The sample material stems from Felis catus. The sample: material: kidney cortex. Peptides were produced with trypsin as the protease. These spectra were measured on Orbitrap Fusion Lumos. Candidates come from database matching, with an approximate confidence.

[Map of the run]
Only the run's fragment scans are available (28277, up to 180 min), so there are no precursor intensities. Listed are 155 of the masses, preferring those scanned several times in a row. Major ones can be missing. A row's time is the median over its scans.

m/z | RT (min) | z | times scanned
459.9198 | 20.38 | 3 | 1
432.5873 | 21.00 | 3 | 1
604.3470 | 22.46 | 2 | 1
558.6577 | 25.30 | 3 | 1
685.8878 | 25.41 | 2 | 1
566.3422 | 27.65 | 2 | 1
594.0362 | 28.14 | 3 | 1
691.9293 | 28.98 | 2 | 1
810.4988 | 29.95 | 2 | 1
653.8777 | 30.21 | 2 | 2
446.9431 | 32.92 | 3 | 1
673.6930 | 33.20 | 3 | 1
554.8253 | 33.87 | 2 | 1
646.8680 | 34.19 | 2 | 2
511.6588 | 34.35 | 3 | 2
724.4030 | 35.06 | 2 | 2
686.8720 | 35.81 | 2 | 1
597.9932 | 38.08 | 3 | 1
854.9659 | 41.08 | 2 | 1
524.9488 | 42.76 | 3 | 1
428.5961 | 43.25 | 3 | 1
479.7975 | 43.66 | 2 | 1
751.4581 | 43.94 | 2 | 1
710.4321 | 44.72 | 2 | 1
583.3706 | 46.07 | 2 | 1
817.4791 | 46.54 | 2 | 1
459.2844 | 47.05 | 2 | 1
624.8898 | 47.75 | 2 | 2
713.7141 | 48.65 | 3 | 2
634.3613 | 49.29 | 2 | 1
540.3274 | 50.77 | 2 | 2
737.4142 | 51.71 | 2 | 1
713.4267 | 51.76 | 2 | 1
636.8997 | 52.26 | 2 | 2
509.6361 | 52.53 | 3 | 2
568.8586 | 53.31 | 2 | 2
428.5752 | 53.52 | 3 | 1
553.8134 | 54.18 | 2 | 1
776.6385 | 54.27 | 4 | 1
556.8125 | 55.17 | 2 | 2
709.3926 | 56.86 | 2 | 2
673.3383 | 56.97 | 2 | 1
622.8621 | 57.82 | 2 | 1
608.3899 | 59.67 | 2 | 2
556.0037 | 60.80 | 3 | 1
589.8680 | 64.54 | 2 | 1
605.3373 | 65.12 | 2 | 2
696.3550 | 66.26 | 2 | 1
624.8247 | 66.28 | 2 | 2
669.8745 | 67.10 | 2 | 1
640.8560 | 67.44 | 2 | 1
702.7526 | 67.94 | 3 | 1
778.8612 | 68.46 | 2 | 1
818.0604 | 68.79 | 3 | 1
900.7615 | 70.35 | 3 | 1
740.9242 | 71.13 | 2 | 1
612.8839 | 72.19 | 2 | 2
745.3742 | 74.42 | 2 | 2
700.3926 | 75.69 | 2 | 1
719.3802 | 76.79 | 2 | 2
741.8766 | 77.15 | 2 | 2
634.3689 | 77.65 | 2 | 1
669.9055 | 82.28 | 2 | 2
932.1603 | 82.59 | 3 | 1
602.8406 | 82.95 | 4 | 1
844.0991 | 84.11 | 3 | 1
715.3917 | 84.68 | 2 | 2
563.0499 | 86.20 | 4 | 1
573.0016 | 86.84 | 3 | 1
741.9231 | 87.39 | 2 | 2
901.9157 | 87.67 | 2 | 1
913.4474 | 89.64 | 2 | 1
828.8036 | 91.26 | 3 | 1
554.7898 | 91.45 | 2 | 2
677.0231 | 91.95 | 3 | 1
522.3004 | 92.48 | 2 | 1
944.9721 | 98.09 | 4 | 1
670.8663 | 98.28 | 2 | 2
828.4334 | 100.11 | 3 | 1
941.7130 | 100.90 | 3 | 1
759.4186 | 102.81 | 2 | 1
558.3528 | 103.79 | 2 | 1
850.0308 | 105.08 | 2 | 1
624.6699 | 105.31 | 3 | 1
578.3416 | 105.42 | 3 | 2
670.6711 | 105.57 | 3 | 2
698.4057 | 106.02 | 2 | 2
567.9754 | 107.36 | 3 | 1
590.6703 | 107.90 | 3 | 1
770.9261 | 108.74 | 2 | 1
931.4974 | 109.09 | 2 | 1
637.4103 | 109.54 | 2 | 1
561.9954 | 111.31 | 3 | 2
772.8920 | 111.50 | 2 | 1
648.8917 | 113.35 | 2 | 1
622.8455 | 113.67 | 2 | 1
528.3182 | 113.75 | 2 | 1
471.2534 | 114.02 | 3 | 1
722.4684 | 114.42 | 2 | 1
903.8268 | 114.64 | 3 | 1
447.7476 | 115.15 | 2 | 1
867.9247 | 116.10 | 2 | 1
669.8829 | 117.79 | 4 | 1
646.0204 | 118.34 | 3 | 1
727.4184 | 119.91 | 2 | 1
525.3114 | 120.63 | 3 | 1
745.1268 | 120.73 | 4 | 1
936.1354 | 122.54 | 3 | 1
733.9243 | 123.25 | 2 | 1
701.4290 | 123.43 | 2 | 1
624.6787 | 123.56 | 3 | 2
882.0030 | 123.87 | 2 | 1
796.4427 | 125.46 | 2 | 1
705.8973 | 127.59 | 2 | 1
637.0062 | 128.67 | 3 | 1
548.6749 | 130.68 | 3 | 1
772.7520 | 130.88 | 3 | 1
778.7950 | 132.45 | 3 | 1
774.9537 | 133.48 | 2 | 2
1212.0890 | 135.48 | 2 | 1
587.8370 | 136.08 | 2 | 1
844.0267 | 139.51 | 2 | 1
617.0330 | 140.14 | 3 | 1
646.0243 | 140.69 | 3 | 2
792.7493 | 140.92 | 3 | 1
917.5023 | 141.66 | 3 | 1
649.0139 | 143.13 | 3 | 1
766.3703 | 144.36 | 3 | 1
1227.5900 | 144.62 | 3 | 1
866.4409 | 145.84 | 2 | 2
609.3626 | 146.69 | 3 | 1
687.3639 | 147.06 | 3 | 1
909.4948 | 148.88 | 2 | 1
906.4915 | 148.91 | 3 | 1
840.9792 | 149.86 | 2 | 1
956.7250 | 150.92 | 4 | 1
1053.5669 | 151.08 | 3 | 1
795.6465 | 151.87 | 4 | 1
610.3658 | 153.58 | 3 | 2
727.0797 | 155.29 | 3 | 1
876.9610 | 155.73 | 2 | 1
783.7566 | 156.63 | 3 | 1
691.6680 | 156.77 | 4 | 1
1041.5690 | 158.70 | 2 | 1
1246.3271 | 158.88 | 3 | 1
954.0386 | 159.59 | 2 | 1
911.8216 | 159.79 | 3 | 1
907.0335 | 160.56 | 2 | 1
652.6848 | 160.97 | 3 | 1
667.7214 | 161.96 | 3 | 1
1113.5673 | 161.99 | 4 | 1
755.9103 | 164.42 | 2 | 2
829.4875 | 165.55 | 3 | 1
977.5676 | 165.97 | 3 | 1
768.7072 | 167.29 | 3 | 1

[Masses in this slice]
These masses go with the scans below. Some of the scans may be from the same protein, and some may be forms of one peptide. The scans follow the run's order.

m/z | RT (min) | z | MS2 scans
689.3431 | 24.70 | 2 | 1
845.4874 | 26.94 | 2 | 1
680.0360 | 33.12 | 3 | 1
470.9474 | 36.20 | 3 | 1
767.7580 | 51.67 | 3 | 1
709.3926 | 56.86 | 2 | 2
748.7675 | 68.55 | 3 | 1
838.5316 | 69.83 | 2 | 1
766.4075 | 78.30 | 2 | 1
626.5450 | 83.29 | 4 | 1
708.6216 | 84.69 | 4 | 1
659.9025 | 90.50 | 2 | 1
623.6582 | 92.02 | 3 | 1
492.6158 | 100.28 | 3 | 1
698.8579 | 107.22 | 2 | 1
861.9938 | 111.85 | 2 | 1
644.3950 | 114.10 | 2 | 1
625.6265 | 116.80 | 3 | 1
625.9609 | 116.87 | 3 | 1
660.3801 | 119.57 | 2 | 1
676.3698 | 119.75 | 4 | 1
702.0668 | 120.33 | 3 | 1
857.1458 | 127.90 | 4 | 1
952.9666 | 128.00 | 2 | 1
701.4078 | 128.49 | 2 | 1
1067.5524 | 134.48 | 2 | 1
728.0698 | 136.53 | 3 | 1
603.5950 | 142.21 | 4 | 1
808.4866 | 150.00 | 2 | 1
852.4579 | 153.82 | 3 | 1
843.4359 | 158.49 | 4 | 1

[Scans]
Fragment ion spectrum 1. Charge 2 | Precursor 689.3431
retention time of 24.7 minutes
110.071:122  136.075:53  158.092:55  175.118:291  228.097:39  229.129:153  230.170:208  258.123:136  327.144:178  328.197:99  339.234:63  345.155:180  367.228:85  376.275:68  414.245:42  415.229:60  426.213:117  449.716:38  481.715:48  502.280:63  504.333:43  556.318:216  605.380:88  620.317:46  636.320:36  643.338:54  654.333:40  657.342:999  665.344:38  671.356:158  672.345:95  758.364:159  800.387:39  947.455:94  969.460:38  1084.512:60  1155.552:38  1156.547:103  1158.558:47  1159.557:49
Interpreted peaks: y1 (175.118), y6 (620.317), b1 (367.228), b3 (643.338), b4 (758.364), b6^2 (481.715), y1-NH3 (158.092), y2-NH3 (229.129), y3-NH3 (328.197), y6-CH4SO (556.318), y8-CH4SO (800.387), y9-CH4SO (947.455), b7-CH4SO (969.460), a1 (339.234), precursor-CH4SO^2 (657.342), immonium H (110.071), intact tag (230.170)
Interpretation: [TMT6plex]-HFEN[Deamidated]GM[Oxidation]AVAR
P(correct): 99%

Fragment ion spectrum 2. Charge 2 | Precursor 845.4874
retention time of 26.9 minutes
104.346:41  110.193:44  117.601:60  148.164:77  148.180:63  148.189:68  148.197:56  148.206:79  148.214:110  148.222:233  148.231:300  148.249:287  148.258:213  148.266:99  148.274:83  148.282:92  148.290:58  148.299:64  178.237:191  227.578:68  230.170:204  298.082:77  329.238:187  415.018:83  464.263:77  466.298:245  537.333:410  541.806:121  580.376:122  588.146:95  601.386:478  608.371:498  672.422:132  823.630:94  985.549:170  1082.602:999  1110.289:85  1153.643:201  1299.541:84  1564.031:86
Interpreted peaks: y4 (601.386), y5 (672.422), y8 (985.549), y9 (1082.602), y9^2 (541.806), y10 (1153.643), b1 (329.238), b2 (466.298), b3 (537.333), b4 (608.371), a4 (580.376), intact tag (230.170)
Interpretation: [TMT6plex]-VHAAPPSEAPAGK[TMT6plex]
P(correct): 99%

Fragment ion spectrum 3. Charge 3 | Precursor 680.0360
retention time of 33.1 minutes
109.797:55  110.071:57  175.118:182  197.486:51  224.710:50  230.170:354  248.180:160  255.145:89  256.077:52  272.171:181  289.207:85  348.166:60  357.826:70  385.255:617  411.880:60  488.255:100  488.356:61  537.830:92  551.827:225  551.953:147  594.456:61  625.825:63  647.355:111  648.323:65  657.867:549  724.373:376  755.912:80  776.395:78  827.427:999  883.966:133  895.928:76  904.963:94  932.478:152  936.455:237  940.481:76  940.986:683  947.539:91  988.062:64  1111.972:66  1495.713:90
Interpreted peaks: y1 (175.118), y2 (272.171), y3 (385.255), y6 (724.373), y8 (936.455), y9^2 (647.355), y11^2 (776.395), b6^2 (551.827), b8^2 (657.867), b11^2 (827.427), b12^2 (883.966), y2-NH3 (255.145), a1 (289.207), immonium H (110.071), intact tag (230.170)
Interpretation: [TMT6plex]-SGLEEK[TMT6plex]PDSHDIPR
P(correct): 99%

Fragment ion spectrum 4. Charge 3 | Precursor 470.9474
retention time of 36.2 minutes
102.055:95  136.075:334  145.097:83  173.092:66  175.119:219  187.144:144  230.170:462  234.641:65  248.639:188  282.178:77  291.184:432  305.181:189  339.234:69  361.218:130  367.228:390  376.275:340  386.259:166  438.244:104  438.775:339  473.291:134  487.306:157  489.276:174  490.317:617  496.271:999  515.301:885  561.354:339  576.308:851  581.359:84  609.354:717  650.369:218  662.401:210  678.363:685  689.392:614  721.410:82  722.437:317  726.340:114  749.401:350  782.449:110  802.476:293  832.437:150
Interpreted peaks: y1 (175.119), y3 (361.218), y4 (489.276), y5 (576.308), y6 (689.392), y7 (802.476), b1 (367.228), b2 (496.271), b2^2 (248.639), b3 (609.354), b3^2 (305.181), b4 (722.437), a1 (339.234), a3 (581.359), immonium E (102.055), intact tag (230.170)
Interpretation: [TMT6plex]-HEILLSQSVR
P(correct): 99%

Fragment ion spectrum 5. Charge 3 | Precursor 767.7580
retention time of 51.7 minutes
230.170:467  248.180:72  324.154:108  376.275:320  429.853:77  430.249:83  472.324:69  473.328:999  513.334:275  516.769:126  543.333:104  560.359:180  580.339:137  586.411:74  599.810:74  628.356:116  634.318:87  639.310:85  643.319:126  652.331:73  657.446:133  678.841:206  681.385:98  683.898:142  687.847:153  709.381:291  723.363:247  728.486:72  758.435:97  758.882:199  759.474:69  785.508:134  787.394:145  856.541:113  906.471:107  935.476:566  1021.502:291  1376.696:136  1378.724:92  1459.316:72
Interpreted peaks: y1 (376.275), y2 (473.328), y3 (586.411), y4 (657.446), y5 (728.486), y6 (785.508), y7 (856.541), y10^2 (543.333), y13^2 (683.898), b3 (580.339), b4 (709.381), b6 (935.476), b7^2 (516.769), b10^2 (652.331), b11^2 (687.847), b12^2 (723.363), b13^2 (758.882), b14^2 (787.394), b9-H2O^2 (599.810), b10-H2O^2 (643.319), b11-H2O^2 (678.841), a4 (681.385), int PEP (324.154), intact tag (230.170)
Interpretation: [TMT6plex]-VNHEPEPPSSAAAGAALPK[TMT6plex]
P(correct): 99%

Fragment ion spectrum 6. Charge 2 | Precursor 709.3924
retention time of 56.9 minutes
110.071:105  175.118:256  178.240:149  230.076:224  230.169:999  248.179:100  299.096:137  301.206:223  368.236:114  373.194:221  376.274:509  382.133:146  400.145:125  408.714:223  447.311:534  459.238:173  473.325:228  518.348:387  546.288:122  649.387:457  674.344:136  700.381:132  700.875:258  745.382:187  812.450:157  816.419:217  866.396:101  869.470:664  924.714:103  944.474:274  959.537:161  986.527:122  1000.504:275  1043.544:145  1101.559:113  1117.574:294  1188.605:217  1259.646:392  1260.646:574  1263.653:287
Interpreted peaks: y1 (175.118), y9 (986.527), y10 (1117.574), b1 (301.206), b3 (546.288), b4 (674.344), b5 (745.382), b6 (816.419), b7 (944.474), b8 (1043.544), precursor-H2O^2 (700.381), precursor-NH3^2 (700.875), intact tag (230.169)
Interpretation: [TMT6plex]-AMNQAAQVLSR
P(correct): 99%

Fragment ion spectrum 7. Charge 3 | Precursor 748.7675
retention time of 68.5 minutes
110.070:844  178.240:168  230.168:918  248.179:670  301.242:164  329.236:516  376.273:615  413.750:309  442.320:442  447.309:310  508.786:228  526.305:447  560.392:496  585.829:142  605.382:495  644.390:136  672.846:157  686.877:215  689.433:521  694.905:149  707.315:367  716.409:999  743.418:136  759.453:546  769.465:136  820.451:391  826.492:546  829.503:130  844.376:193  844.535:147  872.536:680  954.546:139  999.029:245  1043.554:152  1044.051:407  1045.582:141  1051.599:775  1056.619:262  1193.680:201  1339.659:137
Interpreted peaks: y1 (376.273), y2 (447.309), y3 (560.392), y4 (689.433), y5 (826.492), y5^2 (413.750), y6 (954.546), y7 (1051.599), y7^2 (526.305), y10^2 (686.877), y11^2 (743.418), y13^2 (820.451), b1 (329.236), b2 (442.320), b3 (605.382), b5 (759.453), b6 (872.536), b8 (1056.619), b9 (1193.680), y8-H2O^2 (585.829), a1 (301.242), immonium H (110.070), intact tag (230.168)
Interpretation: [TMT6plex]-VIYPGLPSHPQHELAK[TMT6plex]
P(correct): 99%

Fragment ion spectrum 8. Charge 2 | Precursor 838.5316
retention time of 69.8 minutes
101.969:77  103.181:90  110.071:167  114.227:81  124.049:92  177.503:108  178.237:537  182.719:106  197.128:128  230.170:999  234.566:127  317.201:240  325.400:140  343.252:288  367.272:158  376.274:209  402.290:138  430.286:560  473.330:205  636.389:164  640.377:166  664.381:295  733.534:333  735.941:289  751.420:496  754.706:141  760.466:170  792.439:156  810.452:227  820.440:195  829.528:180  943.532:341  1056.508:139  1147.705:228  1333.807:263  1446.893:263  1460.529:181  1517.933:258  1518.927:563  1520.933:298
Interpreted peaks: y1 (376.274), y2 (733.534), y6 (1147.705), y8 (1333.807), b1 (343.252), b2 (430.286), b7 (943.532), a2 (402.290), precursor-H2O^2 (829.528), intact tag (230.170)
Interpretation: [TMT6plex]-LSVGLEDK[TMT6plex]K[TMT6plex]
P(correct): 98%

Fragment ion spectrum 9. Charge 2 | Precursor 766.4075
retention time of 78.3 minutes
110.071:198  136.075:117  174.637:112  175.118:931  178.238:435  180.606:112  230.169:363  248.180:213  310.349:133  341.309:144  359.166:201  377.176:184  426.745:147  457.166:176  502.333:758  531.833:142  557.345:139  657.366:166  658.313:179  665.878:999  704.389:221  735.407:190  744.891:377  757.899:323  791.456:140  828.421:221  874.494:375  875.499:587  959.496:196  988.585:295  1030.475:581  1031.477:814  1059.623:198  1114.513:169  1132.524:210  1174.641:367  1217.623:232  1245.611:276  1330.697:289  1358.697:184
Interpreted peaks: y1 (175.118), y4 (502.333), y6 (704.389), y8 (874.494), b3 (359.166), b6 (658.313), b8 (828.421), b10 (1030.475), b4-NH3 (457.166), precursor-NH3^2 (757.899)
Interpretation: SDRDALGISDTLIR
P(correct): 75%

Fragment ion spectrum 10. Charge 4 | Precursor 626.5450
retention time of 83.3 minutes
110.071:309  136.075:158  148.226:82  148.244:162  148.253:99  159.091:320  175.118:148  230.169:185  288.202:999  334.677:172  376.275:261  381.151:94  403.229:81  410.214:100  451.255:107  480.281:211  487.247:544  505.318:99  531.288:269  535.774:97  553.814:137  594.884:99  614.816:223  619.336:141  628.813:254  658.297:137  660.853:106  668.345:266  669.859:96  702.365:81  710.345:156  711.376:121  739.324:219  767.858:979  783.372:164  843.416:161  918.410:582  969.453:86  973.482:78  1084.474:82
Interpreted peaks: y1 (175.118), y2 (288.202), y3 (403.229), y4 (531.288), y5 (668.345), y5^2 (334.677), y6 (783.372), y7 (969.453), y8 (1084.474), b4 (702.365), b6 (973.482), b6^2 (487.247), b7^2 (535.774), b8^2 (628.813), b9^2 (710.345), b10^2 (767.858), b12^2 (918.410), b13^3 (658.297), b15^3 (739.324), int DHQ (381.151), immonium H (110.071), immonium Y (136.075), immonium W (159.091), intact tag (230.169)
Interpretation: [TMT6plex]-SQQERDPWYDWDHQDLR
P(correct): 99%

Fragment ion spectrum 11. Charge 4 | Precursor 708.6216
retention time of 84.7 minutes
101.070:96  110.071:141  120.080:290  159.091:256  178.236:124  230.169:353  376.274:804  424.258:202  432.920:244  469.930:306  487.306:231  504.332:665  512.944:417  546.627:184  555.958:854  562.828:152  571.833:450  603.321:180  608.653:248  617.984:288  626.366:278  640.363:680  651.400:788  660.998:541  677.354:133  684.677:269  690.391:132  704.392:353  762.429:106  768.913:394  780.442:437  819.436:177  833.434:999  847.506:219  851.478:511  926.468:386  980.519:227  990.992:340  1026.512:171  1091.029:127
Interpreted peaks: y1 (376.274), y2 (504.332), y3 (651.400), y4 (780.442), y5 (851.478), y6 (980.519), b3 (847.506), b3^2 (424.258), b6^2 (571.833), b7^2 (640.363), b8^2 (704.392), b8^3 (469.930), b9^2 (768.913), b9^3 (512.944), b10^2 (833.434), b10^3 (555.958), b11^2 (926.468), b11^3 (617.984), b12^2 (990.992), b12^3 (660.998), b13^2 (1026.512), b13^3 (684.677), b14^2 (1091.029), y2-NH3 (487.306), y4-H2O (762.429), b6-H2O^2 (562.828), immonium Q (101.070), immonium H (110.071), immonium F (120.080), immonium W (159.091), intact tag (230.169)
Interpretation: [TMT6plex]-EMK[TMT6plex]PPTHQEEWEAEFQK[TMT6plex]
P(correct): 99%

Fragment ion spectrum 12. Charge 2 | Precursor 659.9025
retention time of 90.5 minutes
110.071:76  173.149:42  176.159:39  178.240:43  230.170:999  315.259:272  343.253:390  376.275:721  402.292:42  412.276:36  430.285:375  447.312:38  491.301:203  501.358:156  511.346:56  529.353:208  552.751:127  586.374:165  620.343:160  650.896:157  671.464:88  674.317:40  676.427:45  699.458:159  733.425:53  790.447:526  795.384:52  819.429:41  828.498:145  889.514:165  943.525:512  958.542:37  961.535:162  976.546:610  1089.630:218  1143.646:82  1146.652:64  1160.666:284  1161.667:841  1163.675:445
Against scan 8, this peptide measures about 357.26 Da lighter. Recurring here: that scan's b1, b2, b7 and y1. Moved by the same mass: scan 8's y6 to 790.447 (y5 here), y8 to 976.546 (y7 here).
Interpreted peaks: y1 (376.275), y2 (491.301), y3 (620.343), y4 (733.425), y5 (790.447), y6 (889.514), y7 (976.546), b1 (343.253), b2 (430.285), b3 (529.353), b4 (586.374), b5 (699.458), b6 (828.498), b7 (943.525), y7-H2O (958.542), b2-H2O (412.276), b3-H2O (511.346), a1 (315.259), a2 (402.292), a3 (501.358), a5 (671.464), precursor-H2O^2 (650.896), intact tag (230.170)
Interpretation: [TMT6plex]-LSVGLEDK[TMT6plex]
P(correct): 99%

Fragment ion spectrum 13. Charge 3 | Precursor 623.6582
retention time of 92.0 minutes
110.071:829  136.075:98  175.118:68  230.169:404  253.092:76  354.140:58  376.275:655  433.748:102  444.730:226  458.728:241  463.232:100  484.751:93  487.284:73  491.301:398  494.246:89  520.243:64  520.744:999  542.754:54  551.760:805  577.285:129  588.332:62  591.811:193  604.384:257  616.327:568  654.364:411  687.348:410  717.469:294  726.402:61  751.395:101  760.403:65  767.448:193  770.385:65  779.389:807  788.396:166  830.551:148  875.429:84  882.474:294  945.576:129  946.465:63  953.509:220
Interpreted peaks: y1 (376.275), y2 (491.301), y3 (654.364), y4 (767.448), y5 (882.474), y6 (953.509), b2 (487.284), b3 (616.327), b4 (779.389), b5^2 (458.728), b6^2 (494.246), b7^2 (551.760), b7-H2O^2 (542.754), a3 (588.332), a4 (751.395), immonium H (110.071), immonium Y (136.075), intact tag (230.169)
Interpretation: [TMT6plex]-WAEYHADIYDK[TMT6plex]
P(correct): 99%
Another precursor seems to contribute: [TMT6plex]-GGEVDTHDILLDK[TMT6plex]/3 at m/z 624.02, with y3 (604.384), b5 (687.348), y4 (717.469), b6 (788.396), y5 (830.551), y6 (945.576)

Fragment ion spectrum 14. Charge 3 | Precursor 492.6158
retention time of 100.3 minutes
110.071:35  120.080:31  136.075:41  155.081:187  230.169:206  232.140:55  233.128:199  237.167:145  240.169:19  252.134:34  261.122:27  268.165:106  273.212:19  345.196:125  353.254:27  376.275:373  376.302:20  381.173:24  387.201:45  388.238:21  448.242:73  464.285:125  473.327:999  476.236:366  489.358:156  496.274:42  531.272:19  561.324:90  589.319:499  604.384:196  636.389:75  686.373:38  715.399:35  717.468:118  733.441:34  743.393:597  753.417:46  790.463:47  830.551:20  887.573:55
Interpreted peaks: y1 (376.275), y2 (473.327), y2^2 (237.167), y3 (636.389), y4 (733.441), y5 (790.463), b1 (345.196), b2 (476.236), b3 (589.319), b4 (686.373), b5 (743.393), a2 (448.242), a3 (561.324), a5 (715.399), int PG (155.081), int PY-CO (233.128), int PGP (252.134), int PY (261.122), int LPG (268.165), immonium Y (136.075), intact tag (230.169)
Interpretation: [TMT6plex]-DMLPGPYPK[TMT6plex]
P(correct): 99%

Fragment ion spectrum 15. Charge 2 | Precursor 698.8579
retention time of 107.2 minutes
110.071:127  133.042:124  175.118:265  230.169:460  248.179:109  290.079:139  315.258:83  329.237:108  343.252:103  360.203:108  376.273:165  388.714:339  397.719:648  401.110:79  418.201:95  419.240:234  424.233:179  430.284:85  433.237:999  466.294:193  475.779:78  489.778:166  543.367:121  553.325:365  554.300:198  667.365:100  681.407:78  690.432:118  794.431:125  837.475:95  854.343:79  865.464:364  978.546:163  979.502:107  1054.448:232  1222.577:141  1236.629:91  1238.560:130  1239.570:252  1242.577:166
Interpreted peaks: y1 (175.118), y3 (418.201), y6 (854.343), y8 (1054.448), b1 (343.252), b2 (430.284), b3 (543.367), b4 (690.432), b6 (979.502), b8 (1222.577), a1 (315.258), immonium C(cam) (133.042), intact tag (230.169)
Interpretation: [TMT6plex]-LSIFC[Carbamidomethyl]EQDR
P(correct): 99%

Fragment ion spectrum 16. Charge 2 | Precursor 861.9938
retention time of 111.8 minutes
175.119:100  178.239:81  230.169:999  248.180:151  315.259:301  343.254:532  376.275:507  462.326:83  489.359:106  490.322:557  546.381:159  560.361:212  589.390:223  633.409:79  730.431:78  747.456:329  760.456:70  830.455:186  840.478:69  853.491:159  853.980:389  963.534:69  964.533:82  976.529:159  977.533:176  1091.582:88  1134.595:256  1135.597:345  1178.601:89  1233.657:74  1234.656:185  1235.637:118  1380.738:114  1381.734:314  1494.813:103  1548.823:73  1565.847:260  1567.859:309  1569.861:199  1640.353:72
Interpreted peaks: y1 (376.275), y2 (489.359), y3 (546.381), y4 (633.409), y5 (747.456), y7 (963.534), y9 (1134.595), y10 (1233.657), y11 (1380.738), b1 (343.254), b2 (490.322), b3 (589.390), b5 (760.456), b7 (976.529), y5-NH3 (730.431), a1 (315.259), a2 (462.326), intact tag (230.169), y7 13C (964.533), b7 13C (977.533), y9 13C (1135.597)
Interpretation: [TMT6plex]-LFVGNTDNSGLK[TMT6plex]
P(correct): 99%

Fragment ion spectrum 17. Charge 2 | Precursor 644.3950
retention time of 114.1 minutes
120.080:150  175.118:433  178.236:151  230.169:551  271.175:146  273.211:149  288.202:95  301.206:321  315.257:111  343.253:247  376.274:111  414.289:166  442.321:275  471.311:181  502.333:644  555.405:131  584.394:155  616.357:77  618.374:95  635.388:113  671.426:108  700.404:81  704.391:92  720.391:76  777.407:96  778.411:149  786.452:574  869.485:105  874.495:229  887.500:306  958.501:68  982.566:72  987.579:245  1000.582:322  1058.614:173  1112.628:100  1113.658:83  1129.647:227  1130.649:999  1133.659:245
Interpreted peaks: y1 (175.118), y2 (288.202), y4 (502.333), y6 (704.391), y8 (874.495), y9 (987.579), b1 (301.206), b2 (414.289), b3 (471.311), b4 (584.394), b5 (671.426), b6 (786.452), b7 (887.500), b8 (1000.582), b9 (1113.658), y2-NH3 (271.175), b7-H2O (869.485), b8-H2O (982.566), a1 (273.211), precursor-H2O^2 (635.388), intact tag (230.169)
Interpretation: [TMT6plex]-ALGISDTLIR
P(correct): 99%

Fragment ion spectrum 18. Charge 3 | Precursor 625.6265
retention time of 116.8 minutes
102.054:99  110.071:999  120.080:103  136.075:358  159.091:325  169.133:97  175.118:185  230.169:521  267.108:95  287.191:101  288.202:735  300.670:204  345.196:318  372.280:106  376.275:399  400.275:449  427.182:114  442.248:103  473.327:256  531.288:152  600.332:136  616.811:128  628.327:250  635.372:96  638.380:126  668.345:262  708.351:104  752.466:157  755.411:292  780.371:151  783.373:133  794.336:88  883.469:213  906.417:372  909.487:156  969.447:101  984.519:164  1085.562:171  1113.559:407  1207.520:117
Compared with scan 10, the neutral mass is about 628.29 Da lighter. Shared peaks include that scan's y1, y2, y4, y5, y6 and y7. Moved by the same mass: scan 10's b6 to 345.196 (b1 here).
Interpreted peaks: y1 (175.118), y2 (288.202), y4 (531.288), y5 (668.345), y6 (783.373), y7 (969.447), b1 (345.196), b2 (442.248), b3 (628.327), b5 (906.417), b7 (1207.520), b10^2 (794.336), a3 (600.332), immonium H (110.071), immonium Y (136.075), immonium W (159.091), intact tag (230.169)
Interpretation: [TMT6plex]-DPWYDWDHQDLR
P(correct): 99%

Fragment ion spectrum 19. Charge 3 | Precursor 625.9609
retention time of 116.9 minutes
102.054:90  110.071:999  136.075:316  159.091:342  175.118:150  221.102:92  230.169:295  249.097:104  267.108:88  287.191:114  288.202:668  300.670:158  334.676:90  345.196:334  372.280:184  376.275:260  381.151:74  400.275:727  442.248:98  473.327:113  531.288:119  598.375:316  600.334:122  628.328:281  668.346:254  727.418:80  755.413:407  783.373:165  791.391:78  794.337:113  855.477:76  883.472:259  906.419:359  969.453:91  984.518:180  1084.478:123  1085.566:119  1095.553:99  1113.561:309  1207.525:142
Interpreted peaks: y1 (175.118), y2 (288.202), y4 (531.288), y5 (668.346), y5^2 (334.676), y6 (783.373), y7 (969.453), y8 (1084.478), b1 (345.196), b2 (442.248), b3 (628.328), b4 (791.391), b5 (906.419), b7 (1207.525), b10^2 (794.337), a3 (600.334), int DHQ (381.151), immonium H (110.071), immonium Y (136.075), immonium W (159.091), intact tag (230.169)
Interpretation: [TMT6plex]-DPWYDWDHQDLR selected as M+1
P(correct): 99%

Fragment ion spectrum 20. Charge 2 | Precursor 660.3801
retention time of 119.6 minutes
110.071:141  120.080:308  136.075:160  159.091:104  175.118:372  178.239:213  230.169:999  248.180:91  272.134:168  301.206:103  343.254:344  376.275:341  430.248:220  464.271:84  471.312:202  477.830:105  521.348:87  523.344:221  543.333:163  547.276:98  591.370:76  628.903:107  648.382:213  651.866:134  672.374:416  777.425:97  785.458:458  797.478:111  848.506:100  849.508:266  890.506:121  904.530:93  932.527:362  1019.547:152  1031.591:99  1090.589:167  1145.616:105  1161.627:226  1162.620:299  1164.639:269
Interpreted peaks: y1 (175.118), y5 (648.382), y6 (777.425), y7 (890.506), y8 (1019.547), b1 (301.206), b2 (430.248), b3 (543.333), b4 (672.374), b5 (785.458), b6 (932.527), b7 (1031.591), y2-NH3 (272.134), a6 (904.530), precursor-NH3^2 (651.866), immonium F (120.080), intact tag (230.169)
Interpretation: [TMT6plex]-AEIELFVNR
P(correct): 99%

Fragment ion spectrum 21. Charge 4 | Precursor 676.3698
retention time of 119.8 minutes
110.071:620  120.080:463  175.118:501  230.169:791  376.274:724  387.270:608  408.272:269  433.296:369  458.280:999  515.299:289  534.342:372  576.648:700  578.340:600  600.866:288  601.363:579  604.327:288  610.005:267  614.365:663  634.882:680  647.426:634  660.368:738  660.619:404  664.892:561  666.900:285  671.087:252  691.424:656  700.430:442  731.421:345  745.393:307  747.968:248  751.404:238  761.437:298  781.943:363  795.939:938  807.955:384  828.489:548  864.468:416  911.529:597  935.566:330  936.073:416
Interpreted peaks: none
Interpretation: unassigned

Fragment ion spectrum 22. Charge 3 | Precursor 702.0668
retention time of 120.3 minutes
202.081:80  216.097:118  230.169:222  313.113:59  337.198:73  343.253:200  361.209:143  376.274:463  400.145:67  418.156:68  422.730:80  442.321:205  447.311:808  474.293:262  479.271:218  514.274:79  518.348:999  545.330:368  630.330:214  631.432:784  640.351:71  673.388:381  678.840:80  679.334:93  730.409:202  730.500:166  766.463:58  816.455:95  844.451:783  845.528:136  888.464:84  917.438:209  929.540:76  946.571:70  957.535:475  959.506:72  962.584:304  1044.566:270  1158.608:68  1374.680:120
Interpreted peaks: y1 (376.274), y2 (447.311), y3 (518.348), y4 (631.432), y5 (730.500), y6 (845.528), y7 (946.571), b1 (361.209), b2 (474.293), b3 (545.330), b4 (673.388), b5 (730.409), b6 (844.451), b7 (957.535), b8 (1044.566), b9 (1158.608), b11 (1374.680), y7-NH3 (929.540), a6 (816.455), int SN (202.081), int NT (216.097), int SNTD (418.156), intact tag (230.169)
Interpretation: [TMT6plex]-MIAQGNLSNTDVLAAK[TMT6plex]
P(correct): 99%
Another precursor seems to contribute: [TMT6plex]-DGLDATDPMATFHLSQR/3 at m/z 702.02, with b4 (630.330), y5 (640.351), y7 (888.464), b7 (917.438), y8 (959.506)

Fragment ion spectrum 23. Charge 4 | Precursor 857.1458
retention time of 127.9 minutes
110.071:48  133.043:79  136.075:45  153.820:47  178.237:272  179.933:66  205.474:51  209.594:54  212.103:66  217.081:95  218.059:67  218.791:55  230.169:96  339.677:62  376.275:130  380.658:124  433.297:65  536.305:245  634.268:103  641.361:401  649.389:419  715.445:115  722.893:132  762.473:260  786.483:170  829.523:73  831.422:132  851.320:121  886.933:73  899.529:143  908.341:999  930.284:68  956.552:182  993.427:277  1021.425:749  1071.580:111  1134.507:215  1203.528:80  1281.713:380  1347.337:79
Interpreted peaks: y1 (376.275), y2 (536.305), y3 (649.389), y4 (762.473), y5 (899.529), y6 (956.552), y7 (1071.580), y9 (1281.713), y9^2 (641.361), y10^2 (722.893), y12^2 (831.422), b3 (634.268), b5 (851.320), b6 (908.341), b7 (1021.425), b8 (1134.507), y13-NH3^2 (886.933), b9-H2O (1203.528), a7 (993.427), int SE (217.081), int C[Carbamidomethyl]G (218.059), immonium H (110.071), immonium C(cam) (133.043), immonium Y (136.075), intact tag (230.169)
Interpretation: [TMT6plex]-C[Carbamidomethyl]EDC[Carbamidomethyl]GGLLSEGDNQGC[Carbamidomethyl]YPLDGHILC[Carbamidomethyl]K[TMT6plex]
P(correct): 99%

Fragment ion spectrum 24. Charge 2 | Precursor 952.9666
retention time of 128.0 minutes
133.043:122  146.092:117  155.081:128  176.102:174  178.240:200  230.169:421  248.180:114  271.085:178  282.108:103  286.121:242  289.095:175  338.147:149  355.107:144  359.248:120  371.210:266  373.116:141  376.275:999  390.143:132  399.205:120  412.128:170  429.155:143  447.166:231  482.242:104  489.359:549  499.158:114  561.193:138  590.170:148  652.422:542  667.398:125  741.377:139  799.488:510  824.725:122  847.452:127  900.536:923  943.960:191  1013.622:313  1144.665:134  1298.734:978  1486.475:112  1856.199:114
Interpreted peaks: y1 (376.275), y2 (489.359), y3 (652.422), y4 (799.488), y5 (900.536), y6 (1013.622), y7 (1144.665), y9 (1298.734), b2 (289.095), b3 (390.143), b4 (447.166), y1-NH3 (359.248), b2-H2O (271.085), b3-NH3 (373.116), b4-H2O (429.155), b5-NH3 (590.170), precursor-H2O^2 (943.960), int PG (155.081), int PGM (286.121), int PGMI (399.205), immonium C(cam) (133.043), intact tag (230.169)
Interpretation: QC[Carbamidomethyl]TGC[Carbamidomethyl]PGMITFYIK[TMT6plex]
P(correct): 99%

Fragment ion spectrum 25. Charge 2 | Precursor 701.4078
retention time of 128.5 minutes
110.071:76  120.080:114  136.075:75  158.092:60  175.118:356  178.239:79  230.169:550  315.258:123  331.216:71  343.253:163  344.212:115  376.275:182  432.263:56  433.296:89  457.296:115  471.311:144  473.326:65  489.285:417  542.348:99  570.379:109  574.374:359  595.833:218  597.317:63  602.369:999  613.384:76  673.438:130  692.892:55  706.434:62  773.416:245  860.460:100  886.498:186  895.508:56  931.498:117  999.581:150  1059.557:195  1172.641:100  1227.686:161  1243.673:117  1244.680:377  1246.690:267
Interpreted peaks: y1 (175.118), y7 (860.460), y8 (931.498), y9 (1059.557), b1 (343.253), b2 (471.311), b3 (542.348), b4 (613.384), b5 (773.416), b6 (886.498), b7 (999.581), b9 (1227.686), y1-NH3 (158.092), a1 (315.258), precursor-NH3^2 (692.892), intact tag (230.169)
Interpretation: [TMT6plex]-LQAAC[Carbamidomethyl]LLLDR
P(correct): 99%

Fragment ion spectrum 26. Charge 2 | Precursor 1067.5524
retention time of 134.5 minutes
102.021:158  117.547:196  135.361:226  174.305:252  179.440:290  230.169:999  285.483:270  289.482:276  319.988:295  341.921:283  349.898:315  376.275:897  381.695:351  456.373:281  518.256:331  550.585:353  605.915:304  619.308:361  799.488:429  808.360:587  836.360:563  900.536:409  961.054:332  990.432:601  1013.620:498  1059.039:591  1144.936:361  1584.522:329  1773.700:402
Against scan 24, the neutral mass is about 229.17 Da heavier. Recurring here: scan 24's y1, y4, y5 and y6. Shifted by that mass: that scan's b2 to 518.256, b3 to 619.308.
Interpreted peaks: y1 (376.275), y4 (799.488), y5 (900.536), y6 (1013.620), b2 (518.256), b3 (619.308), b5 (836.360), b7 (990.432), a5 (808.360), precursor-NH3^2 (1059.039), intact tag (230.169)
Interpretation: [TMT6plex]-QC[Carbamidomethyl]TGC[Carbamidomethyl]PGMITFYIK[TMT6plex]
P(correct): 99%

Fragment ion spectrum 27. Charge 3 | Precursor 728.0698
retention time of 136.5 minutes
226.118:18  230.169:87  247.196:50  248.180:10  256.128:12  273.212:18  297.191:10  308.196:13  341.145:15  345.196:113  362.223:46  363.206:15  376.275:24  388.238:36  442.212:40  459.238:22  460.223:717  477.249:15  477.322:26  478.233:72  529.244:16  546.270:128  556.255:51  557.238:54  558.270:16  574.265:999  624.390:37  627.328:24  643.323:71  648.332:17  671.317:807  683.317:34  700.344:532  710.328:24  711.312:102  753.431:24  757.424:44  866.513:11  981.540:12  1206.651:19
Interpreted peaks: y1 (376.275), y2 (477.322), y3 (624.390), y4 (753.431), y5 (866.513), y6 (981.540), y8 (1206.651), y11^2 (757.424), b3-H2O (256.128), intact tag (230.169)
Interpretation: TTAAPAGVPPLPQDLEFTK[TMT6plex]
P(correct): 90%

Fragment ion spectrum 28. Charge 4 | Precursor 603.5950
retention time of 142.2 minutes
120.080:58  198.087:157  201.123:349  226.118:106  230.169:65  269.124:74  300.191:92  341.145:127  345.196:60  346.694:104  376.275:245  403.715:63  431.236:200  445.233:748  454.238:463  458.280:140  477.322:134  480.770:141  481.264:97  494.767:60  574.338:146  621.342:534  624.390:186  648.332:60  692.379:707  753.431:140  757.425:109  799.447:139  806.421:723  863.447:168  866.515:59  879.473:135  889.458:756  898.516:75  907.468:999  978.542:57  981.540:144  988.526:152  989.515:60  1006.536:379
Against scan 27, this peptide measures about 229.16 Da heavier. Shared peaks include scan 27's y1, y2, y3, y4, y5, y6 and y11^2.
Interpreted peaks: y1 (376.275), y2 (477.322), y3 (624.390), y4 (753.431), y5 (866.515), y6 (981.540), y11^2 (757.425), b4 (574.338), b7 (799.447), b8 (898.516), immonium F (120.080), intact tag (230.169)
Interpretation: [TMT6plex]-TTAAPAGVPPLPQDLEFTK[TMT6plex]
P(correct): 99%

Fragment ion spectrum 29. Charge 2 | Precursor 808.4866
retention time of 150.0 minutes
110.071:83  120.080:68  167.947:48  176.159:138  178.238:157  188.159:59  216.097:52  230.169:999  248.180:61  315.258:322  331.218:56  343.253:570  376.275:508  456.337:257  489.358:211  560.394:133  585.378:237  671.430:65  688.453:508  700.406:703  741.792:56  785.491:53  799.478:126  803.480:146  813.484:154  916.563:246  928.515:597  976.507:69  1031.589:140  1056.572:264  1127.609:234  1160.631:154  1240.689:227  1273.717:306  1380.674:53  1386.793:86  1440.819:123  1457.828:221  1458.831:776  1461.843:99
Interpreted peaks: y1 (376.275), y2 (489.358), y3 (560.394), y4 (688.453), y5 (803.480), y6 (916.563), y7 (1031.589), y8 (1160.631), y9 (1273.717), b1 (343.253), b2 (456.337), b3 (585.378), b4 (700.406), b5 (813.484), b6 (928.515), b7 (1056.572), b8 (1127.609), b9 (1240.689), y4-NH3 (671.430), a1 (315.258), a5 (785.491), precursor-H2O^2 (799.478), intact tag (230.169)
Interpretation: [TMT6plex]-ILEDLDQALK[TMT6plex]
P(correct): 99%

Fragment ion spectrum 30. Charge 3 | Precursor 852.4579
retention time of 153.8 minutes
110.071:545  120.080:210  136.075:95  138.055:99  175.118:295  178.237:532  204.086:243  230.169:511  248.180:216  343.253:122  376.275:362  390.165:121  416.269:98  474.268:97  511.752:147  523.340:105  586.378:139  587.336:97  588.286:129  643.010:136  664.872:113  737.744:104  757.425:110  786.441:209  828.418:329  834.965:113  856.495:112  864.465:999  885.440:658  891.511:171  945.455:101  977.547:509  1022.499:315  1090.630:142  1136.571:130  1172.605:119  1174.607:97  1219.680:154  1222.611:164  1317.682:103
Interpreted peaks: y1 (175.118), y4 (474.268), y7 (828.418), y8 (885.440), y9 (1022.499), y9^2 (511.752), y11 (1222.611), b2 (416.269), b4 (586.378), b6 (864.465), b7 (977.547), b8 (1090.630), b9 (1219.680), y12-H2O (1317.682), immonium H (110.071), immonium Y (136.075), intact tag (230.169)
Interpretation: [TMT6plex]-SVLGYDLLELSLHGPQEALDR selected as M+1
P(correct): 90%

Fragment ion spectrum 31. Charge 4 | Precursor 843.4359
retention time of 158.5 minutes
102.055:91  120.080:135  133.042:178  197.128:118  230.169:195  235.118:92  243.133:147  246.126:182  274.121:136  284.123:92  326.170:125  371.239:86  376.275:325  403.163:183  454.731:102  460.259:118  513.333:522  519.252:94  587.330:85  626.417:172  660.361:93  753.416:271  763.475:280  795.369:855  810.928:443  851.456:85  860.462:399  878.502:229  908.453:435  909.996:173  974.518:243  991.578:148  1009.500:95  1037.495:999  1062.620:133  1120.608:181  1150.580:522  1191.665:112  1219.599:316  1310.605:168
Interpreted peaks: y1 (376.275), y2 (513.333), y3 (626.417), y4 (763.475), y5 (878.502), y6 (991.578), y7 (1062.620), y8 (1191.665), y9^2 (660.361), y11^2 (753.416), y12^2 (810.928), y13^2 (860.462), y14^2 (909.996), y15^2 (974.518), b2 (460.259), b5 (795.369), b6 (908.453), b7 (1037.495), b8 (1150.580), b9 (1310.605), y8-H2O^2 (587.330), y13-H2O^2 (851.456), a7 (1009.500), int LE (243.133), int LC[Carbamidomethyl]-CO (246.126), int LC[Carbamidomethyl] (274.121), int ELC[Carbamidomethyl] (403.163), immonium E (102.055), immonium C(cam) (133.042), intact tag (230.169)
Interpretation: [TMT6plex]-TEYGDLELC[Carbamidomethyl]IEVVDSVQEAIDHIHK[TMT6plex]
P(correct): 99%

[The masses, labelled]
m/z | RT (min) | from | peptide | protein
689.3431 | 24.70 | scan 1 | [TMT6plex]-HFEN[Deamidated]GM[Oxidation]AVAR | CTH
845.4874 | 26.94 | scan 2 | [TMT6plex]-VHAAPPSEAPAGK[TMT6plex] | PHPT1
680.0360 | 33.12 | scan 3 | [TMT6plex]-SGLEEK[TMT6plex]PDSHDIPR | COX15
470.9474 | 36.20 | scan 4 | [TMT6plex]-HEILLSQSVR | ALDH18A1
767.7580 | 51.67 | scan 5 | [TMT6plex]-VNHEPEPPSSAAAGAALPK[TMT6plex] | BIN1
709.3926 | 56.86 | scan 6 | [TMT6plex]-AMNQAAQVLSR | PLEKHA5
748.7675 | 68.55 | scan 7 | [TMT6plex]-VIYPGLPSHPQHELAK[TMT6plex] | CTH
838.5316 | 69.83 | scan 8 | [TMT6plex]-LSVGLEDK[TMT6plex]K[TMT6plex] | CTH
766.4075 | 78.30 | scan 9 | SDRDALGISDTLIR (uncertain) | CTH, if the peptide is right
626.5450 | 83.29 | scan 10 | [TMT6plex]-SQQERDPWYDWDHQDLR | NMRK1
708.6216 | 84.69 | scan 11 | [TMT6plex]-EMK[TMT6plex]PPTHQEEWEAEFQK[TMT6plex] | COX15
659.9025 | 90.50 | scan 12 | [TMT6plex]-LSVGLEDK[TMT6plex] | CTH
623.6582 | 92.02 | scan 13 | [TMT6plex]-WAEYHADIYDK[TMT6plex] | PHPT1
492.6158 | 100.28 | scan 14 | [TMT6plex]-DMLPGPYPK[TMT6plex] | NMRK1
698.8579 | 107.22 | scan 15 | [TMT6plex]-LSIFC[Carbamidomethyl]EQDR | PLEKHA5
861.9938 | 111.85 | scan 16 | [TMT6plex]-LFVGNTDNSGLK[TMT6plex] | MFGE8
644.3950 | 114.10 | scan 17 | [TMT6plex]-ALGISDTLIR | CTH
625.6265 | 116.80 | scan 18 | [TMT6plex]-DPWYDWDHQDLR | NMRK1
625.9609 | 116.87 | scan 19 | [TMT6plex]-DPWYDWDHQDLR selected as M+1 | NMRK1
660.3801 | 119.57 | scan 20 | [TMT6plex]-AEIELFVNR | TM9SF2
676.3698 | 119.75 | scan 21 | unassigned | -
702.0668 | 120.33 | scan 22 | [TMT6plex]-MIAQGNLSNTDVLAAK[TMT6plex] | UQCRC2
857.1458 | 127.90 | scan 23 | [TMT6plex]-C[Carbamidomethyl]EDC[Carbamidomethyl]GGLLSEGDNQGC[Carbamidomethyl]YPLDGHILC[Carbamidomethyl]K[TMT6plex] | LPP
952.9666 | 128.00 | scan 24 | QC[Carbamidomethyl]TGC[Carbamidomethyl]PGMITFYIK[TMT6plex] | CTH
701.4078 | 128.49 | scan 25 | [TMT6plex]-LQAAC[Carbamidomethyl]LLLDR | DIO1
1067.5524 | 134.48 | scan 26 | [TMT6plex]-QC[Carbamidomethyl]TGC[Carbamidomethyl]PGMITFYIK[TMT6plex] | CTH
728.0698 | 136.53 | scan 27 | TTAAPAGVPPLPQDLEFTK[TMT6plex] | UQCRC2
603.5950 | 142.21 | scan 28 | [TMT6plex]-TTAAPAGVPPLPQDLEFTK[TMT6plex] | UQCRC2
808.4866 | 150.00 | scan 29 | [TMT6plex]-ILEDLDQALK[TMT6plex] | CTH
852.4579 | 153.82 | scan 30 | [TMT6plex]-SVLGYDLLELSLHGPQEALDR selected as M+1 | MCAT
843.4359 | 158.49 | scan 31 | [TMT6plex]-TEYGDLELC[Carbamidomethyl]IEVVDSVQEAIDHIHK[TMT6plex] | ALDH18A1

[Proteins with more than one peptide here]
- Scans 1, 7, 8, 12, 17, 24, 26 and 29: 7 peptides of Cystathionine gamma-lyase (CTH, A0ABI7Y2U1). These scans cover residues 269-278, 289-304, 306-319, 366-384 and 386-395 of its 405 residues. Scan 9 may belong here too.
- Scans 2 and 13: 2 peptides of 14 kDa phosphohistidine phosphatase (PHPT1, A0ABI8AJE9). These scans cover residues 27-39 and 49-59 of its 134 residues.
- Scans 3 and 11: 2 peptides of Cytochrome c oxidase assembly homolog COX15 (COX15, A0ABI7YH45). These scans cover residues 110-126 and 207-220 of its 413 residues.
- Scans 4 and 31: 2 peptides of Delta-1-pyrroline-5-carboxylate synthase (ALDH18A1, A0ABI7WVH9). These scans cover residues 131-140 and 668-692 of its 797 residues.
- Scans 6 and 15: 2 peptides of Pleckstrin homology domain containing A7 (PLEKHA5, A0ABI7XND1). These scans cover residues 323-333 and 742-750 of its 1344 residues.
- Scans 10, 14, 18 and 19: 3 peptides of Complex I-ASHI (NMRK1, A0ABI7YWV1). These scans cover residues 80-88 and 127-143 of its 231 residues.
- Scans 22, 27 and 28: 2 peptides of Ubiquinol-cytochrome c reductase core protein 2 (UQCRC2, A0ABI7YQ76). These scans cover residues 24-42 and 360-375 of its 453 residues.